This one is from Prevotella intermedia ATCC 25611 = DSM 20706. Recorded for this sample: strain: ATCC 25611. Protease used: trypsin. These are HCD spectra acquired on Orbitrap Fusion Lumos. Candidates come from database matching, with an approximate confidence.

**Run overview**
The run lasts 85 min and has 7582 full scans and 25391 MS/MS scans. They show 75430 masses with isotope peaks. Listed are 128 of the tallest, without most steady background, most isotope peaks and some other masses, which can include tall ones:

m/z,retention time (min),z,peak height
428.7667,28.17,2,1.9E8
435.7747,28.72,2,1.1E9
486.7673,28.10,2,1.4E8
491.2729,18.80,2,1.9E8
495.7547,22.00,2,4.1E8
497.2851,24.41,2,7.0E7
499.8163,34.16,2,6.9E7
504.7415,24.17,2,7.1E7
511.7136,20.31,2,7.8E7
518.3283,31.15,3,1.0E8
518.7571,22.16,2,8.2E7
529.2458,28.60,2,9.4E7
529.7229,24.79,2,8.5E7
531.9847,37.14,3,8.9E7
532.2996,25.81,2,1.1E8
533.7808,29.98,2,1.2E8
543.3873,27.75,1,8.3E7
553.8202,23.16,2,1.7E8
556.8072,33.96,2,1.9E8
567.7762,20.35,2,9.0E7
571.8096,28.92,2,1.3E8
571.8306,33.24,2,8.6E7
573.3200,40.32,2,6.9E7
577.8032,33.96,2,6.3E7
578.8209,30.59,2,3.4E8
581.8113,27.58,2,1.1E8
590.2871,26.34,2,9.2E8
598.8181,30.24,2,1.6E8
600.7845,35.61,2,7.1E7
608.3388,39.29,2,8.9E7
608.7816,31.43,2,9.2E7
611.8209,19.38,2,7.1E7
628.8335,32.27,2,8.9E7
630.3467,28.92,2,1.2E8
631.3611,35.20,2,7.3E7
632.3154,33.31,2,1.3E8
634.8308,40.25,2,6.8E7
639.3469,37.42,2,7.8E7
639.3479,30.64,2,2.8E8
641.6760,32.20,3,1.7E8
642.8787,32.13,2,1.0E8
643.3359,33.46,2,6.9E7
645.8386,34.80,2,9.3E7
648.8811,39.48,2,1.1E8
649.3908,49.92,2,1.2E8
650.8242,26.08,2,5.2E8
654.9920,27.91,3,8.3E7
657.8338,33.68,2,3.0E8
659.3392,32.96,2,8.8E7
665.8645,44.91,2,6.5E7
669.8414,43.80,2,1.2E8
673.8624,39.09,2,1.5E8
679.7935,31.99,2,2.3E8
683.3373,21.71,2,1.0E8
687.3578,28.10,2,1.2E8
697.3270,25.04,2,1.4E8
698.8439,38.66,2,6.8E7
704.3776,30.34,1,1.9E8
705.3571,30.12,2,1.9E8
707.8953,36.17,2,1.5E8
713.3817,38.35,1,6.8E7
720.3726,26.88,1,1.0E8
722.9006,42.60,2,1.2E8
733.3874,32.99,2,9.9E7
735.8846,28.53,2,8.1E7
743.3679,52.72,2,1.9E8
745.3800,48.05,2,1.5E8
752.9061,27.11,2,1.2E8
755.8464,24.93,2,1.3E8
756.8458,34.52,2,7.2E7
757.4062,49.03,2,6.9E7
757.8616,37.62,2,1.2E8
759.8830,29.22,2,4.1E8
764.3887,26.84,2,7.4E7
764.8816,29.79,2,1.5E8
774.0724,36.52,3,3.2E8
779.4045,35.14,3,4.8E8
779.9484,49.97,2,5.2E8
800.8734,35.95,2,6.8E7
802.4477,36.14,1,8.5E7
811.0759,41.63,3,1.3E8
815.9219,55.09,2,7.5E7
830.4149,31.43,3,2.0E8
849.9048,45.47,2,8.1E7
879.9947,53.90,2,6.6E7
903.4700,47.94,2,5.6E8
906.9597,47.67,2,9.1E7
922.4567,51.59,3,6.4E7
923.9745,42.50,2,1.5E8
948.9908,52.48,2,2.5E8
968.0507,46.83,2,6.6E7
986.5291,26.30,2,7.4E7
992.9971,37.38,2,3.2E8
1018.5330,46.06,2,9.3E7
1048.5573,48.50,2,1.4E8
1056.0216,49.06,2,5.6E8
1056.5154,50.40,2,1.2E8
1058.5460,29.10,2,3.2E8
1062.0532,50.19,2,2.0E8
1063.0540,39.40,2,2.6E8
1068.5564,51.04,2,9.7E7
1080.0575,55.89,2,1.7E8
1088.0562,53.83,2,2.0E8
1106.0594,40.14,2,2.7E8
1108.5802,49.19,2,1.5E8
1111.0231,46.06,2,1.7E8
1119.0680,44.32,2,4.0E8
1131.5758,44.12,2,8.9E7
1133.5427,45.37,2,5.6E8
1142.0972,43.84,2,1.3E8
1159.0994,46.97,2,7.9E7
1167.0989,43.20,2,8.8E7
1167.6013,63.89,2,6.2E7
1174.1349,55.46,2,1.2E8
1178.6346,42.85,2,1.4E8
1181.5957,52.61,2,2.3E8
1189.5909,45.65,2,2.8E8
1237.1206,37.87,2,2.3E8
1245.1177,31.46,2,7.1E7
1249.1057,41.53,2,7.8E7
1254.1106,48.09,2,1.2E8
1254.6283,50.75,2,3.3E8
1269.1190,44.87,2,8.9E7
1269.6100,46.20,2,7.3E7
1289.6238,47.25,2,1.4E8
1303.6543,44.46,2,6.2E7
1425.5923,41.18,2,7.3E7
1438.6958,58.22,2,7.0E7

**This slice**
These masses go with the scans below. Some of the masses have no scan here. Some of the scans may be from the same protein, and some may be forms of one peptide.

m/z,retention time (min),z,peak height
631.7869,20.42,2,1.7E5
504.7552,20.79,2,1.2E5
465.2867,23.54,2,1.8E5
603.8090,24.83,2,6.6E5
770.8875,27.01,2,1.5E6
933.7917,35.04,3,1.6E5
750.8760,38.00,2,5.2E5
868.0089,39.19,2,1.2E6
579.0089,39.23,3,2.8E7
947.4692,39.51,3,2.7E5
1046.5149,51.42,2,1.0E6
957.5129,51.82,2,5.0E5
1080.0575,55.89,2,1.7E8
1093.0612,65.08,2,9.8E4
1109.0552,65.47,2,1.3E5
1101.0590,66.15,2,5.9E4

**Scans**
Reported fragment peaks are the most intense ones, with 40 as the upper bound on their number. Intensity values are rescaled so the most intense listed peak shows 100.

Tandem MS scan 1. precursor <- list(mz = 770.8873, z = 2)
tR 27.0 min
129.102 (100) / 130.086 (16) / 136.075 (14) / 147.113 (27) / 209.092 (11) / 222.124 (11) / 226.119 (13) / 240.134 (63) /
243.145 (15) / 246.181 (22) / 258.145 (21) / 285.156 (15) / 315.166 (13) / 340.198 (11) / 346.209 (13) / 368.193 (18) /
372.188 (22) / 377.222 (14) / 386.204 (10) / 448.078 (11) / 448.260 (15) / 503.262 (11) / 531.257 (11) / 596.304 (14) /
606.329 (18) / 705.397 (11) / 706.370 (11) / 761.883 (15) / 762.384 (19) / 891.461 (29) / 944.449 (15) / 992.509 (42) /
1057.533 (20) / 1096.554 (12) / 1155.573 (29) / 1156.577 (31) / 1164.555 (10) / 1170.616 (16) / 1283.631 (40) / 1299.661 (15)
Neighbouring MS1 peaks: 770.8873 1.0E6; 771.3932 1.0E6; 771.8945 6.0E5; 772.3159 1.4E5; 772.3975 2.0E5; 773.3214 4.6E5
Candidate sequences:
#1 EKGAYTGEVSAAMVK (prob. 0.99)
What each peak is:
* 129.102 = y1-18
* 130.086 = y1-17
* 136.075 = immonium Y
* 147.113 = y1
* 240.134 = b2-18
* 246.181 = y2
* 258.145 = b2
* 315.166 = b3
* 368.193 = b4-18
* 377.222 = y3
* 386.204 = b4
* 448.260 = y4
* 531.257 = b5-18
* 606.329 = y6
* 705.397 = y7
* 706.370 = y14(2+)
* 761.883 = prec-18(2+)
* 762.384 = prec-18(2+) iso1
* 891.461 = y9
* 992.509 = y10
* 1155.573 = y11
* 1156.577 = y11 iso1
* 1164.555 = b12
* 1283.631 = y13

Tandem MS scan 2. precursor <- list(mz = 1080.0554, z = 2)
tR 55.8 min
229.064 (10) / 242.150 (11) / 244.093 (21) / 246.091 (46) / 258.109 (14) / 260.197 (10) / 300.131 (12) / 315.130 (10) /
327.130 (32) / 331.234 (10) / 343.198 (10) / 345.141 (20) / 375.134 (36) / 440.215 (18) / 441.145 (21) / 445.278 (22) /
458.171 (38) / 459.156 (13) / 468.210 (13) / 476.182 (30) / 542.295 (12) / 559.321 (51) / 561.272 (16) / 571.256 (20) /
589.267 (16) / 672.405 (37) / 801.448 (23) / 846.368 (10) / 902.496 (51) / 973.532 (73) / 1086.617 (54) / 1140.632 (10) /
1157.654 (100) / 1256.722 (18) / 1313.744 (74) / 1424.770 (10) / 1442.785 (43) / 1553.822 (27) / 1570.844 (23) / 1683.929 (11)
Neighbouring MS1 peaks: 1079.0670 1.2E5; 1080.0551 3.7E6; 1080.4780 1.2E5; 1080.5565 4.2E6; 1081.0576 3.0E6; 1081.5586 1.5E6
Candidate sequences:
#1 MNETLQEGVALATEINNALK (prob. 0.99)
What each peak is:
* 229.064 = b2-17
* 242.150 = int LQ
* 244.093 = int NE
* 246.091 = b2
* 258.109 = int QE
* 260.197 = y2
* 300.131 = int NNA
* 315.130 = int QEG
* 327.130 = int NET-18
* 331.234 = y3
* 343.198 = int TLQ
* 345.141 = int NET
* 375.134 = b3
* 445.278 = y4
* 458.171 = b4-18
* 459.156 = b4-17
* 476.182 = b4
* 542.295 = y5-17
* 559.321 = y5
* 561.272 = a5
* 571.256 = b5-18
* 589.267 = b5
* 672.405 = y6
* 801.448 = y7
* 846.368 = b7
* 902.496 = y8
* 973.532 = y9
* 1086.617 = y10
* 1140.632 = y11-17
* 1157.654 = y11
* 1256.722 = y12
* 1313.744 = y13
* 1424.770 = y14-18
* 1442.785 = y14
* 1553.822 = y15-17
* 1570.844 = y15
* 1683.929 = y16

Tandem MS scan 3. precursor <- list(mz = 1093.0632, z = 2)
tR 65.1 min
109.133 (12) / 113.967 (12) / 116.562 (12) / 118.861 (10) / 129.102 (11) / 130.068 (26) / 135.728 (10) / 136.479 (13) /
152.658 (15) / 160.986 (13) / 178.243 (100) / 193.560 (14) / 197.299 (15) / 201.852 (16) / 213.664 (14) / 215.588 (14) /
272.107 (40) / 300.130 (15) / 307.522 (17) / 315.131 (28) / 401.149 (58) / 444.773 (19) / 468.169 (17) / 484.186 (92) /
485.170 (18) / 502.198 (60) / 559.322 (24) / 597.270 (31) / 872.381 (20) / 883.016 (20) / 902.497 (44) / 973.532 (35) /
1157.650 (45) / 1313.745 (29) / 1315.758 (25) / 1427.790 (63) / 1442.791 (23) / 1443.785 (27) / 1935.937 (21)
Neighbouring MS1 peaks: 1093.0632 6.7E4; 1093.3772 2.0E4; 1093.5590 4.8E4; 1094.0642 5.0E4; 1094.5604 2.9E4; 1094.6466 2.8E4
Candidate sequences:
#1 (+26)-MNETLQEGVALATEINNALK (prob. 0.40)
What each peak is:
* 129.102 = y1-18
* 130.068 = a1
* 272.107 = b2
* 300.130 = int NNA
* 315.131 = int QEG
* 401.149 = b3
* 484.186 = b4-18
* 485.170 = b4-17
* 502.198 = b4
* 559.322 = y5
* 597.270 = b5-18
* 872.381 = b7
* 902.497 = y8
* 973.532 = y9
* 1157.650 = y11
* 1313.745 = y13
* 1442.791 = y14
* 1443.785 = y14 iso1

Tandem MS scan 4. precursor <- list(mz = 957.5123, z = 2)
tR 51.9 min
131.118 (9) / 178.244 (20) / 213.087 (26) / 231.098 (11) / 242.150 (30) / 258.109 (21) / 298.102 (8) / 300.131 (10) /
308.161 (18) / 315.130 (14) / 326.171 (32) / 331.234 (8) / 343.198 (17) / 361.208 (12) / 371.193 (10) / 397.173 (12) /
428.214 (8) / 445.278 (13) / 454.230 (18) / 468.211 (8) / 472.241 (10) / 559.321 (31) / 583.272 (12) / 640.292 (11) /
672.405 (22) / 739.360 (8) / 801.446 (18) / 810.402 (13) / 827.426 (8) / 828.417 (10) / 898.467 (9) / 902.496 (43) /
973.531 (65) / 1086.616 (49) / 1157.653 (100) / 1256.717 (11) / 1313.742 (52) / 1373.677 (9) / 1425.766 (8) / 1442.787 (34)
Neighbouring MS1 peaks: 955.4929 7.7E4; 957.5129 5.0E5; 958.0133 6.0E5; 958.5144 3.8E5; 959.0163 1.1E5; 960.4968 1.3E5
Relative to scan 2, the neutral mass is about 245.09 Da lighter. Recurring here: that scan's y7, y8, y9, y10, y11, y12, y13 and y14. Shifted by that mass: that scan's b4 to 231.098 (b2 here).
Candidate sequences:
#1 ETLQEGVALATEINNALK (prob. 0.99)
What each peak is:
* 213.087 = b2-18
* 231.098 = b2
* 242.150 = int LQ
* 258.109 = int QE
* 300.131 = int NNA
* 315.130 = int QEG
* 326.171 = b3-18
* 331.234 = y3
* 343.198 = int TLQ
* 371.193 = int LQE
* 428.214 = int LQEG
* 445.278 = y4
* 454.230 = b4-18
* 472.241 = b4
* 559.321 = y5
* 583.272 = b5-18
* 640.292 = b6-18
* 672.405 = y6
* 739.360 = b7-18
* 801.446 = y7
* 810.402 = b8-18
* 828.417 = b8
* 902.496 = y8
* 973.531 = y9
* 1086.616 = y10
* 1157.653 = y11
* 1256.717 = y12
* 1313.742 = y13
* 1425.766 = y14-17
* 1442.787 = y14

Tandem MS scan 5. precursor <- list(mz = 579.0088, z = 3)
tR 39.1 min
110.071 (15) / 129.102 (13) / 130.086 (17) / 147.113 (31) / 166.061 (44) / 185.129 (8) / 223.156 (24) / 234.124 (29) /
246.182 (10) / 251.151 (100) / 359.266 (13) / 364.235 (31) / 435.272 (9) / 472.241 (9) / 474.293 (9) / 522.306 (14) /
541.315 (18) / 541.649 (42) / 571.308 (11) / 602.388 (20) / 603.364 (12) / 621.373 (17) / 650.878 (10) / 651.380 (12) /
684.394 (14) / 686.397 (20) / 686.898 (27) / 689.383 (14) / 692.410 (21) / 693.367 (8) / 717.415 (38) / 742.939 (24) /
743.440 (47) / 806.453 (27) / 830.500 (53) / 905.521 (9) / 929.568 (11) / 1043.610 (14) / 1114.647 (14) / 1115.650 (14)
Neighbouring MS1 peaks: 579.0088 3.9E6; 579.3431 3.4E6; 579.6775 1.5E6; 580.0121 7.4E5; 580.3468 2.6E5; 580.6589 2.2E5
Candidate sequences:
#1 IHLASVANVLDKDLVK (prob. 0.99)
What each peak is:
* 110.071 = immonium H
* 129.102 = y1-18
* 130.086 = y1-17
* 147.113 = y1
* 185.129 = int LA
* 223.156 = a2
* 246.182 = y2
* 251.151 = b2
* 359.266 = y3
* 364.235 = b3
* 435.272 = b4
* 472.241 = int LDKD
* 474.293 = y4
* 522.306 = b5
* 541.315 = y15(3+)
* 602.388 = y5
* 603.364 = b6-18
* 621.373 = b6
* 650.878 = y12(2+)
* 651.380 = y12(2+) iso1
* 686.397 = y13(2+)
* 686.898 = y13(2+) iso1
* 692.410 = b7
* 717.415 = y6
* 742.939 = y14(2+)
* 806.453 = b8
* 830.500 = y7
* 905.521 = b9
* 929.568 = y8
* 1043.610 = y9
* 1114.647 = y10
* 1115.650 = y10 iso1

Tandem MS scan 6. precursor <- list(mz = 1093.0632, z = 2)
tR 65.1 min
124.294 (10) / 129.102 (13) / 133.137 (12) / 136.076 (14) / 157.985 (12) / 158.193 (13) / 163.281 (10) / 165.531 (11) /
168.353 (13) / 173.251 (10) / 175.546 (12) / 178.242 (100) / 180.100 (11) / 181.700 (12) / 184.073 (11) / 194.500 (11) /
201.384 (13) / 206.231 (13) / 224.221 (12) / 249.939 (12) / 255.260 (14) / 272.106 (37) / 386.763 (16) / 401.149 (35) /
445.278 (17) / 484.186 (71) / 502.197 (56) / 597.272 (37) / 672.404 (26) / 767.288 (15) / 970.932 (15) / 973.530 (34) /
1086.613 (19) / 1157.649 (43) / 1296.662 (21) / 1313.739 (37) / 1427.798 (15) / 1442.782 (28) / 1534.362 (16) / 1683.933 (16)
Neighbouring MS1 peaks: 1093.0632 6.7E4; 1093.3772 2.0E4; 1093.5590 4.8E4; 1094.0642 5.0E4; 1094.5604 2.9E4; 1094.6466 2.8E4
Compared with scan 2, the neutral mass is about 26.02 Da heavier. Shared peaks include scan 2's y4, y6, y9, y10, y11, y13, y14 and y16. Shifted by that mass: scan 2's b2 to 272.106, b3 to 401.149, b4 to 502.197.
Candidate sequences:
#1 (+26)-MNETLQEGVALATEINNALK (prob. 0.90)
What each peak is:
* 129.102 = y1-18
* 272.106 = b2
* 401.149 = b3
* 445.278 = y4
* 484.186 = b4-18
* 502.197 = b4
* 597.272 = b5-18
* 672.404 = y6
* 973.530 = y9
* 1086.613 = y10
* 1157.649 = y11
* 1313.739 = y13
* 1442.782 = y14
* 1683.933 = y16

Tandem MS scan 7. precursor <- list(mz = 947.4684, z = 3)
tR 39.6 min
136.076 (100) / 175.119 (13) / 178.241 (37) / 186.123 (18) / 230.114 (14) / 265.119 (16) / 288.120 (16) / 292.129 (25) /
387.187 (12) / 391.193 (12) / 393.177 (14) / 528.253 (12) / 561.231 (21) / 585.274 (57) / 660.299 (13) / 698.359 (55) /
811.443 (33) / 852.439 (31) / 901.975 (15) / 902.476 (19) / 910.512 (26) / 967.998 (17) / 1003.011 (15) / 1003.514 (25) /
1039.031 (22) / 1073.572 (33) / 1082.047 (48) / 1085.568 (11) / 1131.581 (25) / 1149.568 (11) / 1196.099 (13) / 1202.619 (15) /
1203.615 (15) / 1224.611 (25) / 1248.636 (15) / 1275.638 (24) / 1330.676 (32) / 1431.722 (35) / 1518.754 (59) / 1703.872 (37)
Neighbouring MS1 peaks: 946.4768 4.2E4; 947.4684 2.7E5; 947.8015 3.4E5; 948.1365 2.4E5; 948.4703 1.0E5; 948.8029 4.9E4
Candidate sequences:
#1 GAYTGEVSAAMVK(cam)STGAEYVILGHSER (prob. 0.90)
What each peak is:
* 136.076 = immonium Y
* 175.119 = y1
* 230.114 = int SAA
* 265.119 = int YT
* 288.120 = int TGE
* 292.129 = b3
* 387.187 = int TGEV
* 391.193 = y3
* 393.177 = b4
* 528.253 = y4
* 561.231 = b6-18
* 585.274 = y5
* 660.299 = b7-18
* 698.359 = y6
* 811.443 = y7
* 852.439 = y15(2+)
* 901.975 = y16(2+)
* 902.476 = y16(2+) iso1
* 910.512 = y8
* 1003.011 = y18(2+)
* 1003.514 = y18(2+) iso1
* 1073.572 = y9
* 1082.047 = y20(2+)
* 1131.581 = y21(2+)
* 1196.099 = y22(2+)
* 1202.619 = y10
* 1203.615 = y10 iso1
* 1224.611 = y23(2+)
* 1330.676 = y12
* 1431.722 = y13
* 1518.754 = y14
* 1703.872 = y15

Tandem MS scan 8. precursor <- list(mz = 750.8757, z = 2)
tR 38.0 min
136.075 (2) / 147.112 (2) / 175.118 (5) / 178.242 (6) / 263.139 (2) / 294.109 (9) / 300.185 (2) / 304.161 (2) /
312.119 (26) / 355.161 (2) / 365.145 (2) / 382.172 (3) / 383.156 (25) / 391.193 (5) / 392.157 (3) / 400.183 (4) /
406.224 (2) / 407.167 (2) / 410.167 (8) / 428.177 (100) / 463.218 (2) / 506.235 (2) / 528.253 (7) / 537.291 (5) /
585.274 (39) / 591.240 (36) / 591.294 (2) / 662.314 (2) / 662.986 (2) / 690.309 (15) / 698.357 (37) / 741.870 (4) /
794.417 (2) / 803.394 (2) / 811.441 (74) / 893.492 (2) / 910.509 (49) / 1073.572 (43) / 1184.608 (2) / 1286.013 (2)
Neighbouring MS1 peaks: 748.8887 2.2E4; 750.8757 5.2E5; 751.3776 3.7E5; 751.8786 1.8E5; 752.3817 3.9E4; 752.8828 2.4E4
Candidate sequences:
#1 STGAE(-h2o)YVILGHSER (prob. 0.40)
#2 ST(-h2o)GAEYVILGHSER (prob. 0.25)
#3 S(-h2o)TGAEYVILGHSER (prob. 0.25)
The fragments leave the site open.
What each peak is, taking the likeliest candidate:
* 136.075 = immonium Y
* 175.118 = y1
* 263.139 = int YV
* 304.161 = y2
* 391.193 = y3
* 400.183 = a5
* 406.224 = y7(2+)
* 410.167 = b5-18
* 428.177 = b5
* 528.253 = y4
* 537.291 = y9(2+)
* 585.274 = y5
* 591.240 = b6
* 662.314 = a7
* 690.309 = b7
* 698.357 = y6
* 741.870 = prec-18(2+)
* 794.417 = y7-17
* 803.394 = b8
* 811.441 = y7
* 910.509 = y8
* 1073.572 = y9
* 1184.608 = y10

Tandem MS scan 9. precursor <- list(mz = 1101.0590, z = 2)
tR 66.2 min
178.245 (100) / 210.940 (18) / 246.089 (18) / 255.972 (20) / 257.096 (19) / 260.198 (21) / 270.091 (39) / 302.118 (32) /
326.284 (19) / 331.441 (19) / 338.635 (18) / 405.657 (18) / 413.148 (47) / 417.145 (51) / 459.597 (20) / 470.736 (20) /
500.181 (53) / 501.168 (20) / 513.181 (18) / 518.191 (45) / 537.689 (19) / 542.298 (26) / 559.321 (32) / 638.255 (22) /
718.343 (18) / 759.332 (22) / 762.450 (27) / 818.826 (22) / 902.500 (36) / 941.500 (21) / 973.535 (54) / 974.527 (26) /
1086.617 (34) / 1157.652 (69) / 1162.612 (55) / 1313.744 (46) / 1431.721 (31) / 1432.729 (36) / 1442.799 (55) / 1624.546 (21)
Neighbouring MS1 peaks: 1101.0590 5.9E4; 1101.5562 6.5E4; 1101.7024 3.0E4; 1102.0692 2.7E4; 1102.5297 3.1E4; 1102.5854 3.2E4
Compared with scan 2, the neutral mass is about 42.01 Da heavier. The peaks in common include that scan's y2, y5, y8, y9, y10, y11, y13 and y14. Shifted by that mass: that scan's b3 to 417.145, b4 to 518.191.
Candidate sequences:
#1 (ac)-MNETLQEGVALATEINNALK (prob. 0.85)
What each peak is:
* 260.198 = y2
* 270.091 = b2-18
* 417.145 = b3
* 500.181 = b4-18
* 501.168 = b4-17
* 518.191 = b4
* 542.298 = y5-17
* 559.321 = y5
* 759.332 = b6
* 902.500 = y8
* 973.535 = y9
* 1086.617 = y10
* 1157.652 = y11
* 1313.744 = y13
* 1442.799 = y14

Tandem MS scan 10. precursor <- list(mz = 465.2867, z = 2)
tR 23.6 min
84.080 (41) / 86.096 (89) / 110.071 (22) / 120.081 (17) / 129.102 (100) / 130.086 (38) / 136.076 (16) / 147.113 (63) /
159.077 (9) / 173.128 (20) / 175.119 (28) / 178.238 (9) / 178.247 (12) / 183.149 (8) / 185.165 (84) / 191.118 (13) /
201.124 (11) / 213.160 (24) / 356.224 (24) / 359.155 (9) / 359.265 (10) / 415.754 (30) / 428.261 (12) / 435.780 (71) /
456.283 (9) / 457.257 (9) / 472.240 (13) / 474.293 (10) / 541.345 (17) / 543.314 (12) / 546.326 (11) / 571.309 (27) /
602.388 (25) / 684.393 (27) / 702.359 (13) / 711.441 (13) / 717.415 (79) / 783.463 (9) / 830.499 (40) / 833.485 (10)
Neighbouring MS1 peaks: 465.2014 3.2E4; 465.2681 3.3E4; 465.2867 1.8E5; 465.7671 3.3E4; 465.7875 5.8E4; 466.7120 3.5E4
Against scan 5, this peptide measures about 805.45 Da lighter. The peaks in common include that scan's y1, y3, y4, y5, y6 and y7.
Candidate sequences:
#1 VLDKDLVK (prob. 0.99)
What each peak is:
* 84.080 = immonium K-17
* 86.096 = immonium L/I
* 129.102 = y1-18
* 130.086 = y1-17
* 147.113 = y1
* 185.165 = a2
* 213.160 = b2
* 359.155 = int DKD
* 359.265 = y3
* 415.754 = y7(2+)
* 456.283 = b4
* 472.240 = int LDKD
* 474.293 = y4
* 543.314 = a5
* 571.309 = b5
* 602.388 = y5
* 684.393 = b6
* 717.415 = y6
* 783.463 = b7
* 830.499 = y7

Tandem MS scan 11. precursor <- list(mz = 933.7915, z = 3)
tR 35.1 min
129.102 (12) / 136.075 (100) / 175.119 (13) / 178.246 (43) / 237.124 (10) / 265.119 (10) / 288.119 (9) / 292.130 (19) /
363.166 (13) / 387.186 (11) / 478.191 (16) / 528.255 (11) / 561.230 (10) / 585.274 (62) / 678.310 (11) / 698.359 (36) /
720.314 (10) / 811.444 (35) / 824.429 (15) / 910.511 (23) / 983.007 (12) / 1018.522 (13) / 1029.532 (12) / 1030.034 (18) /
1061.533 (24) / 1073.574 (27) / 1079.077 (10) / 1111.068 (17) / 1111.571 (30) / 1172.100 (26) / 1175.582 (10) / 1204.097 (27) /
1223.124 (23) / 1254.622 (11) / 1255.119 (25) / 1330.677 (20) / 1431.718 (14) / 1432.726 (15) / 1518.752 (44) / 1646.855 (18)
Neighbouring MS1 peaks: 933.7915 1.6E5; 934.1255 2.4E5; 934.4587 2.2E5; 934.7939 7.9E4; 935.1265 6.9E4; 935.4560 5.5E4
Relative to scan 7, the neutral mass is about 41.03 Da lighter. The peaks in common include scan 7's y5, y6, y7, y8, y9, y12, y13 and y14. Moved by the same mass, divided by the ion's charge: scan 7's y20(2+) to 1061.533, y21(2+) to 1111.068, y22(2+) to 1175.582, y23(2+) to 1204.097.
Candidate sequences:
#1 GAYTGEVSAAM(ox)VKSTGAEYVILGHSER (prob. 0.99)
What each peak is:
* 136.075 = immonium Y
* 175.119 = y1
* 237.124 = int YT-28
* 265.119 = int YT
* 288.119 = int TGE
* 292.130 = b3
* 387.186 = int TGEV
* 528.255 = y4
* 561.230 = b6-18
* 585.274 = y5
* 678.310 = b7
* 698.359 = y6
* 811.444 = y7
* 910.511 = y8
* 1029.532 = y20-64(2+)
* 1030.034 = y20-64(2+) iso1
* 1061.533 = y20(2+)
* 1073.574 = y9
* 1111.068 = y21(2+)
* 1111.571 = y21(2+) iso1
* 1172.100 = y23-64(2+)
* 1175.582 = y22(2+)
* 1204.097 = y23(2+)
* 1254.622 = y24(2+)
* 1255.119 = y24(2+) iso1
* 1330.677 = y12
* 1431.718 = y13
* 1432.726 = y13 iso1
* 1518.752 = y14
* 1646.855 = y15

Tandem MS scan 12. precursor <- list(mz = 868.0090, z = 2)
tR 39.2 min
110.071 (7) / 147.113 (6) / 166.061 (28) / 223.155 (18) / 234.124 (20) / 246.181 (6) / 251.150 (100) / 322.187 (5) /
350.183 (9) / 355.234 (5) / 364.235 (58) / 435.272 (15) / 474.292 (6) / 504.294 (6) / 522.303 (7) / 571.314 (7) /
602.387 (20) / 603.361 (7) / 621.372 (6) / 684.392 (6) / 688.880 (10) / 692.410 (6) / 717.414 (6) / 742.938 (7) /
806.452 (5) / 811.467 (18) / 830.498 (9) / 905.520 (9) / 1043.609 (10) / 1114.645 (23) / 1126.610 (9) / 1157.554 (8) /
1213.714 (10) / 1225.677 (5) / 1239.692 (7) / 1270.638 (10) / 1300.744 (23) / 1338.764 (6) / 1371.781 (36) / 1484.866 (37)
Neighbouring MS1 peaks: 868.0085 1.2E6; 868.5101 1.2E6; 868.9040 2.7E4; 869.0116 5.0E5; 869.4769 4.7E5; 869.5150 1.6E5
Same neutral mass as scan 5, in a different charge state and at about the same time. Shared peaks include that scan's y2, y4, y5, y6, y7, y9, y10 and y14(2+).
Candidate sequences:
#1 IHLASVANVLDKDLVK (prob. 0.99)
What each peak is:
* 110.071 = immonium H
* 147.113 = y1
* 223.155 = a2
* 246.181 = y2
* 251.150 = b2
* 322.187 = int HLA
* 364.235 = b3
* 435.272 = b4
* 474.292 = y4
* 504.294 = b5-18
* 522.303 = b5
* 602.387 = y5
* 603.361 = b6-18
* 621.372 = b6
* 688.880 = b13(2+)
* 692.410 = b7
* 717.414 = y6
* 742.938 = y14(2+)
* 806.452 = b8
* 811.467 = y15(2+)
* 830.498 = y7
* 905.520 = b9
* 1043.609 = y9
* 1114.645 = y10
* 1213.714 = y11
* 1300.744 = y12
* 1371.781 = y13
* 1484.866 = y14

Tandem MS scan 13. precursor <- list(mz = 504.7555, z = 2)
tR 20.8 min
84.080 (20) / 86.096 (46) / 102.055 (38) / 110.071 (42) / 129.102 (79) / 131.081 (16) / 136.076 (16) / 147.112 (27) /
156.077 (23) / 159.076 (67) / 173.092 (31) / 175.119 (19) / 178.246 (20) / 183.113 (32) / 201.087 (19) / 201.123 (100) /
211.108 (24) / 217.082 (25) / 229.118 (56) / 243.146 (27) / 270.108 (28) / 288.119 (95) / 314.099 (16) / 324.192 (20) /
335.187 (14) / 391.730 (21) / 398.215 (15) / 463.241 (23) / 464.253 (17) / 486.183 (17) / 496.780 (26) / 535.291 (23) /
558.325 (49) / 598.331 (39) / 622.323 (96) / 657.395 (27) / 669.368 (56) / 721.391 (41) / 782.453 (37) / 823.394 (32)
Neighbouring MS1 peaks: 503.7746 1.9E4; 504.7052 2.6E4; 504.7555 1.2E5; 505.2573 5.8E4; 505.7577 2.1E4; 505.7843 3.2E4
Candidate sequences:
#1 TGEVSAAM(ox)VK (prob. 0.99)
What each peak is:
* 84.080 = immonium K-17
* 102.055 = immonium E
* 129.102 = y1-18
* 131.081 = a2
* 147.112 = y1
* 159.076 = b2
* 270.108 = b3-18
* 288.119 = b3
* 464.253 = y4
* 535.291 = y5
* 558.325 = y6-64
* 622.323 = y6
* 657.395 = y7-64
* 721.391 = y7

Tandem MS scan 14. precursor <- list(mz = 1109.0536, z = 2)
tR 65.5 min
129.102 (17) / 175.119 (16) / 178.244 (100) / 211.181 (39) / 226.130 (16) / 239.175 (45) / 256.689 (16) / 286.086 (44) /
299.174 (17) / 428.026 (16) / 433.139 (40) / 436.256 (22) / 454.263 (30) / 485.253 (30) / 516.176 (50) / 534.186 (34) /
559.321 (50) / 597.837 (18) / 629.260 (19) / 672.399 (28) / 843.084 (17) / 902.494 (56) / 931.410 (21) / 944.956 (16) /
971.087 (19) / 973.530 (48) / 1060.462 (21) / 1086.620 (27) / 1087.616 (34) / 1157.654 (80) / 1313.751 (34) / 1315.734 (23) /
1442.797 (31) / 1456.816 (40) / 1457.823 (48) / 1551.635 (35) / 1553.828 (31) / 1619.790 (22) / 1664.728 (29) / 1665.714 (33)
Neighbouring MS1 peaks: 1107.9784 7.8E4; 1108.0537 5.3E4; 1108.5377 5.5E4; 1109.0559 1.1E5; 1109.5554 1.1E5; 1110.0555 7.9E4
Against scan 9, the neutral mass is about 15.99 Da heavier. The peaks in common include scan 9's y5, y8, y9, y10, y11, y13 and y14. Shifted by that mass: that scan's b3 to 433.139, b4 to 534.186.
Candidate sequences:
#1 (ac)-M(ox)NETLQEGVALATEINNALK (prob. 0.85)
What each peak is:
* 129.102 = y1-18
* 286.086 = b2-18
* 299.174 = int NAL
* 433.139 = b3
* 516.176 = b4-18
* 534.186 = b4
* 559.321 = y5
* 629.260 = b5-18
* 672.399 = y6
* 902.494 = y8
* 973.530 = y9
* 1060.462 = b9
* 1086.620 = y10
* 1087.616 = y10 iso1
* 1157.654 = y11
* 1313.751 = y13
* 1442.797 = y14
* 1553.828 = y15-17

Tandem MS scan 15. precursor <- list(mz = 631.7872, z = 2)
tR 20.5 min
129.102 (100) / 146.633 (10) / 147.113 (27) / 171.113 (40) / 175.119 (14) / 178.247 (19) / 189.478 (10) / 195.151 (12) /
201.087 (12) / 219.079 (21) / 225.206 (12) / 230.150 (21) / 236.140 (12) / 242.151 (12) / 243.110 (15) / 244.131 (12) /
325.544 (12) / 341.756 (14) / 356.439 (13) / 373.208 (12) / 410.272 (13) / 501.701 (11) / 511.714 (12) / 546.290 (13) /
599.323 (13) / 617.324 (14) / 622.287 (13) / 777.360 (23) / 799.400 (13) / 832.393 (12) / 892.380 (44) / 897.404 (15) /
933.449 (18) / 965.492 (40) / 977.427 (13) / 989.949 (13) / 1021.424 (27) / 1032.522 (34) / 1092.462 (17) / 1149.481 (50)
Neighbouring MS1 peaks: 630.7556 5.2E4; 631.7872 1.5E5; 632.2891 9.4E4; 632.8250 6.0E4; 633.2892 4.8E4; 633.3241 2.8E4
Candidate sequences:
#1 LGAEDC(cam)ANK(fo)EK (prob. 0.90)
What each peak is:
* 129.102 = y1-18
* 147.113 = y1
* 171.113 = b2
* 242.151 = b3
* 546.290 = y4
* 617.324 = y5
* 777.360 = y6
* 892.380 = y7
* 1021.424 = y8
* 1092.462 = y9
* 1149.481 = y10

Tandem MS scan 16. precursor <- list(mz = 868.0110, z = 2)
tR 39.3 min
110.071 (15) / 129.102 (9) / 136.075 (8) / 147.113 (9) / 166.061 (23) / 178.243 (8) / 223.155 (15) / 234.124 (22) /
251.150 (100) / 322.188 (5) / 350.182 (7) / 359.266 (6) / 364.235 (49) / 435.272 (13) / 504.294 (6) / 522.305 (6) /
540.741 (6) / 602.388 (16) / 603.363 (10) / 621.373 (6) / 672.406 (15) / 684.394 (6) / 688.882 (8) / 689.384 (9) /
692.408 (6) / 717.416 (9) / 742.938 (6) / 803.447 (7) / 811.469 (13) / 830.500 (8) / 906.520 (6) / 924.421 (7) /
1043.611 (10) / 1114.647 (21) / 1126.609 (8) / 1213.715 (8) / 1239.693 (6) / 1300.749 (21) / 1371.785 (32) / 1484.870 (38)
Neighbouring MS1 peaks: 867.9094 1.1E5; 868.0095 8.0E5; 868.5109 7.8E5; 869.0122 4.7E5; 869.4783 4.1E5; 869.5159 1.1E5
The same neutral mass as scan 5, at another charge and at about the same time. The peaks in common include scan 5's y1, y3, y5, y6, y7, y9, y10 and y14(2+).
Candidate sequences:
#1 IHLASVANVLDKDLVK (prob. 0.99)
What each peak is:
* 110.071 = immonium H
* 129.102 = y1-18
* 147.113 = y1
* 223.155 = a2
* 251.150 = b2
* 322.188 = int HLA
* 359.266 = y3
* 364.235 = b3
* 435.272 = b4
* 504.294 = b5-18
* 522.305 = b5
* 602.388 = y5
* 603.363 = b6-18
* 621.373 = b6
* 688.882 = b13(2+)
* 689.384 = b13(2+) iso1
* 692.408 = b7
* 717.416 = y6
* 742.938 = y14(2+)
* 811.469 = y15(2+)
* 830.500 = y7
* 1043.611 = y9
* 1114.647 = y10
* 1213.715 = y11
* 1300.749 = y12
* 1371.785 = y13
* 1484.870 = y14

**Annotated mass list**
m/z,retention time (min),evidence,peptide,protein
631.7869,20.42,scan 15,LGAEDC(cam)ANK(fo)EK,tpiA
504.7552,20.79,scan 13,TGEVSAAM(ox)VK,tpiA
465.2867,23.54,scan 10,VLDKDLVK,tpiA
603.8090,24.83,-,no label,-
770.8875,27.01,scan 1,EKGAYTGEVSAAMVK,tpiA
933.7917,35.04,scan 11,GAYTGEVSAAM(ox)VKSTGAEYVILGHSER,tpiA
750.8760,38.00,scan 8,STGAE(-h2o)YVILGHSER (site uncertain),tpiA
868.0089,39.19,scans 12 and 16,IHLASVANVLDKDLVK,tpiA
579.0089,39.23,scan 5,IHLASVANVLDKDLVK,tpiA
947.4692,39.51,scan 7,GAYTGEVSAAMVK(cam)STGAEYVILGHSER,tpiA
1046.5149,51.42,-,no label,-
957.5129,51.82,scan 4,ETLQEGVALATEINNALK,tpiA
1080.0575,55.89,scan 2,MNETLQEGVALATEINNALK,tpiA
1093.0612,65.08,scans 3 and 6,(+26)-MNETLQEGVALATEINNALK,tpiA
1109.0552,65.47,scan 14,(ac)-M(ox)NETLQEGVALATEINNALK,tpiA
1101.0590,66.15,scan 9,(ac)-MNETLQEGVALATEINNALK,tpiA

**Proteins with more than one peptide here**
- Scans 1, 2, 4, 5, 6, 7, 8, 9, 10, 11, 12, 13, 14, 15 and 16: 9 peptides of Triosephosphate isomerase (tpiA, A0A2M8TS90). These scans cover residues 465-484 and 499-552 of its 706 residues. Scan 3 may belong here too.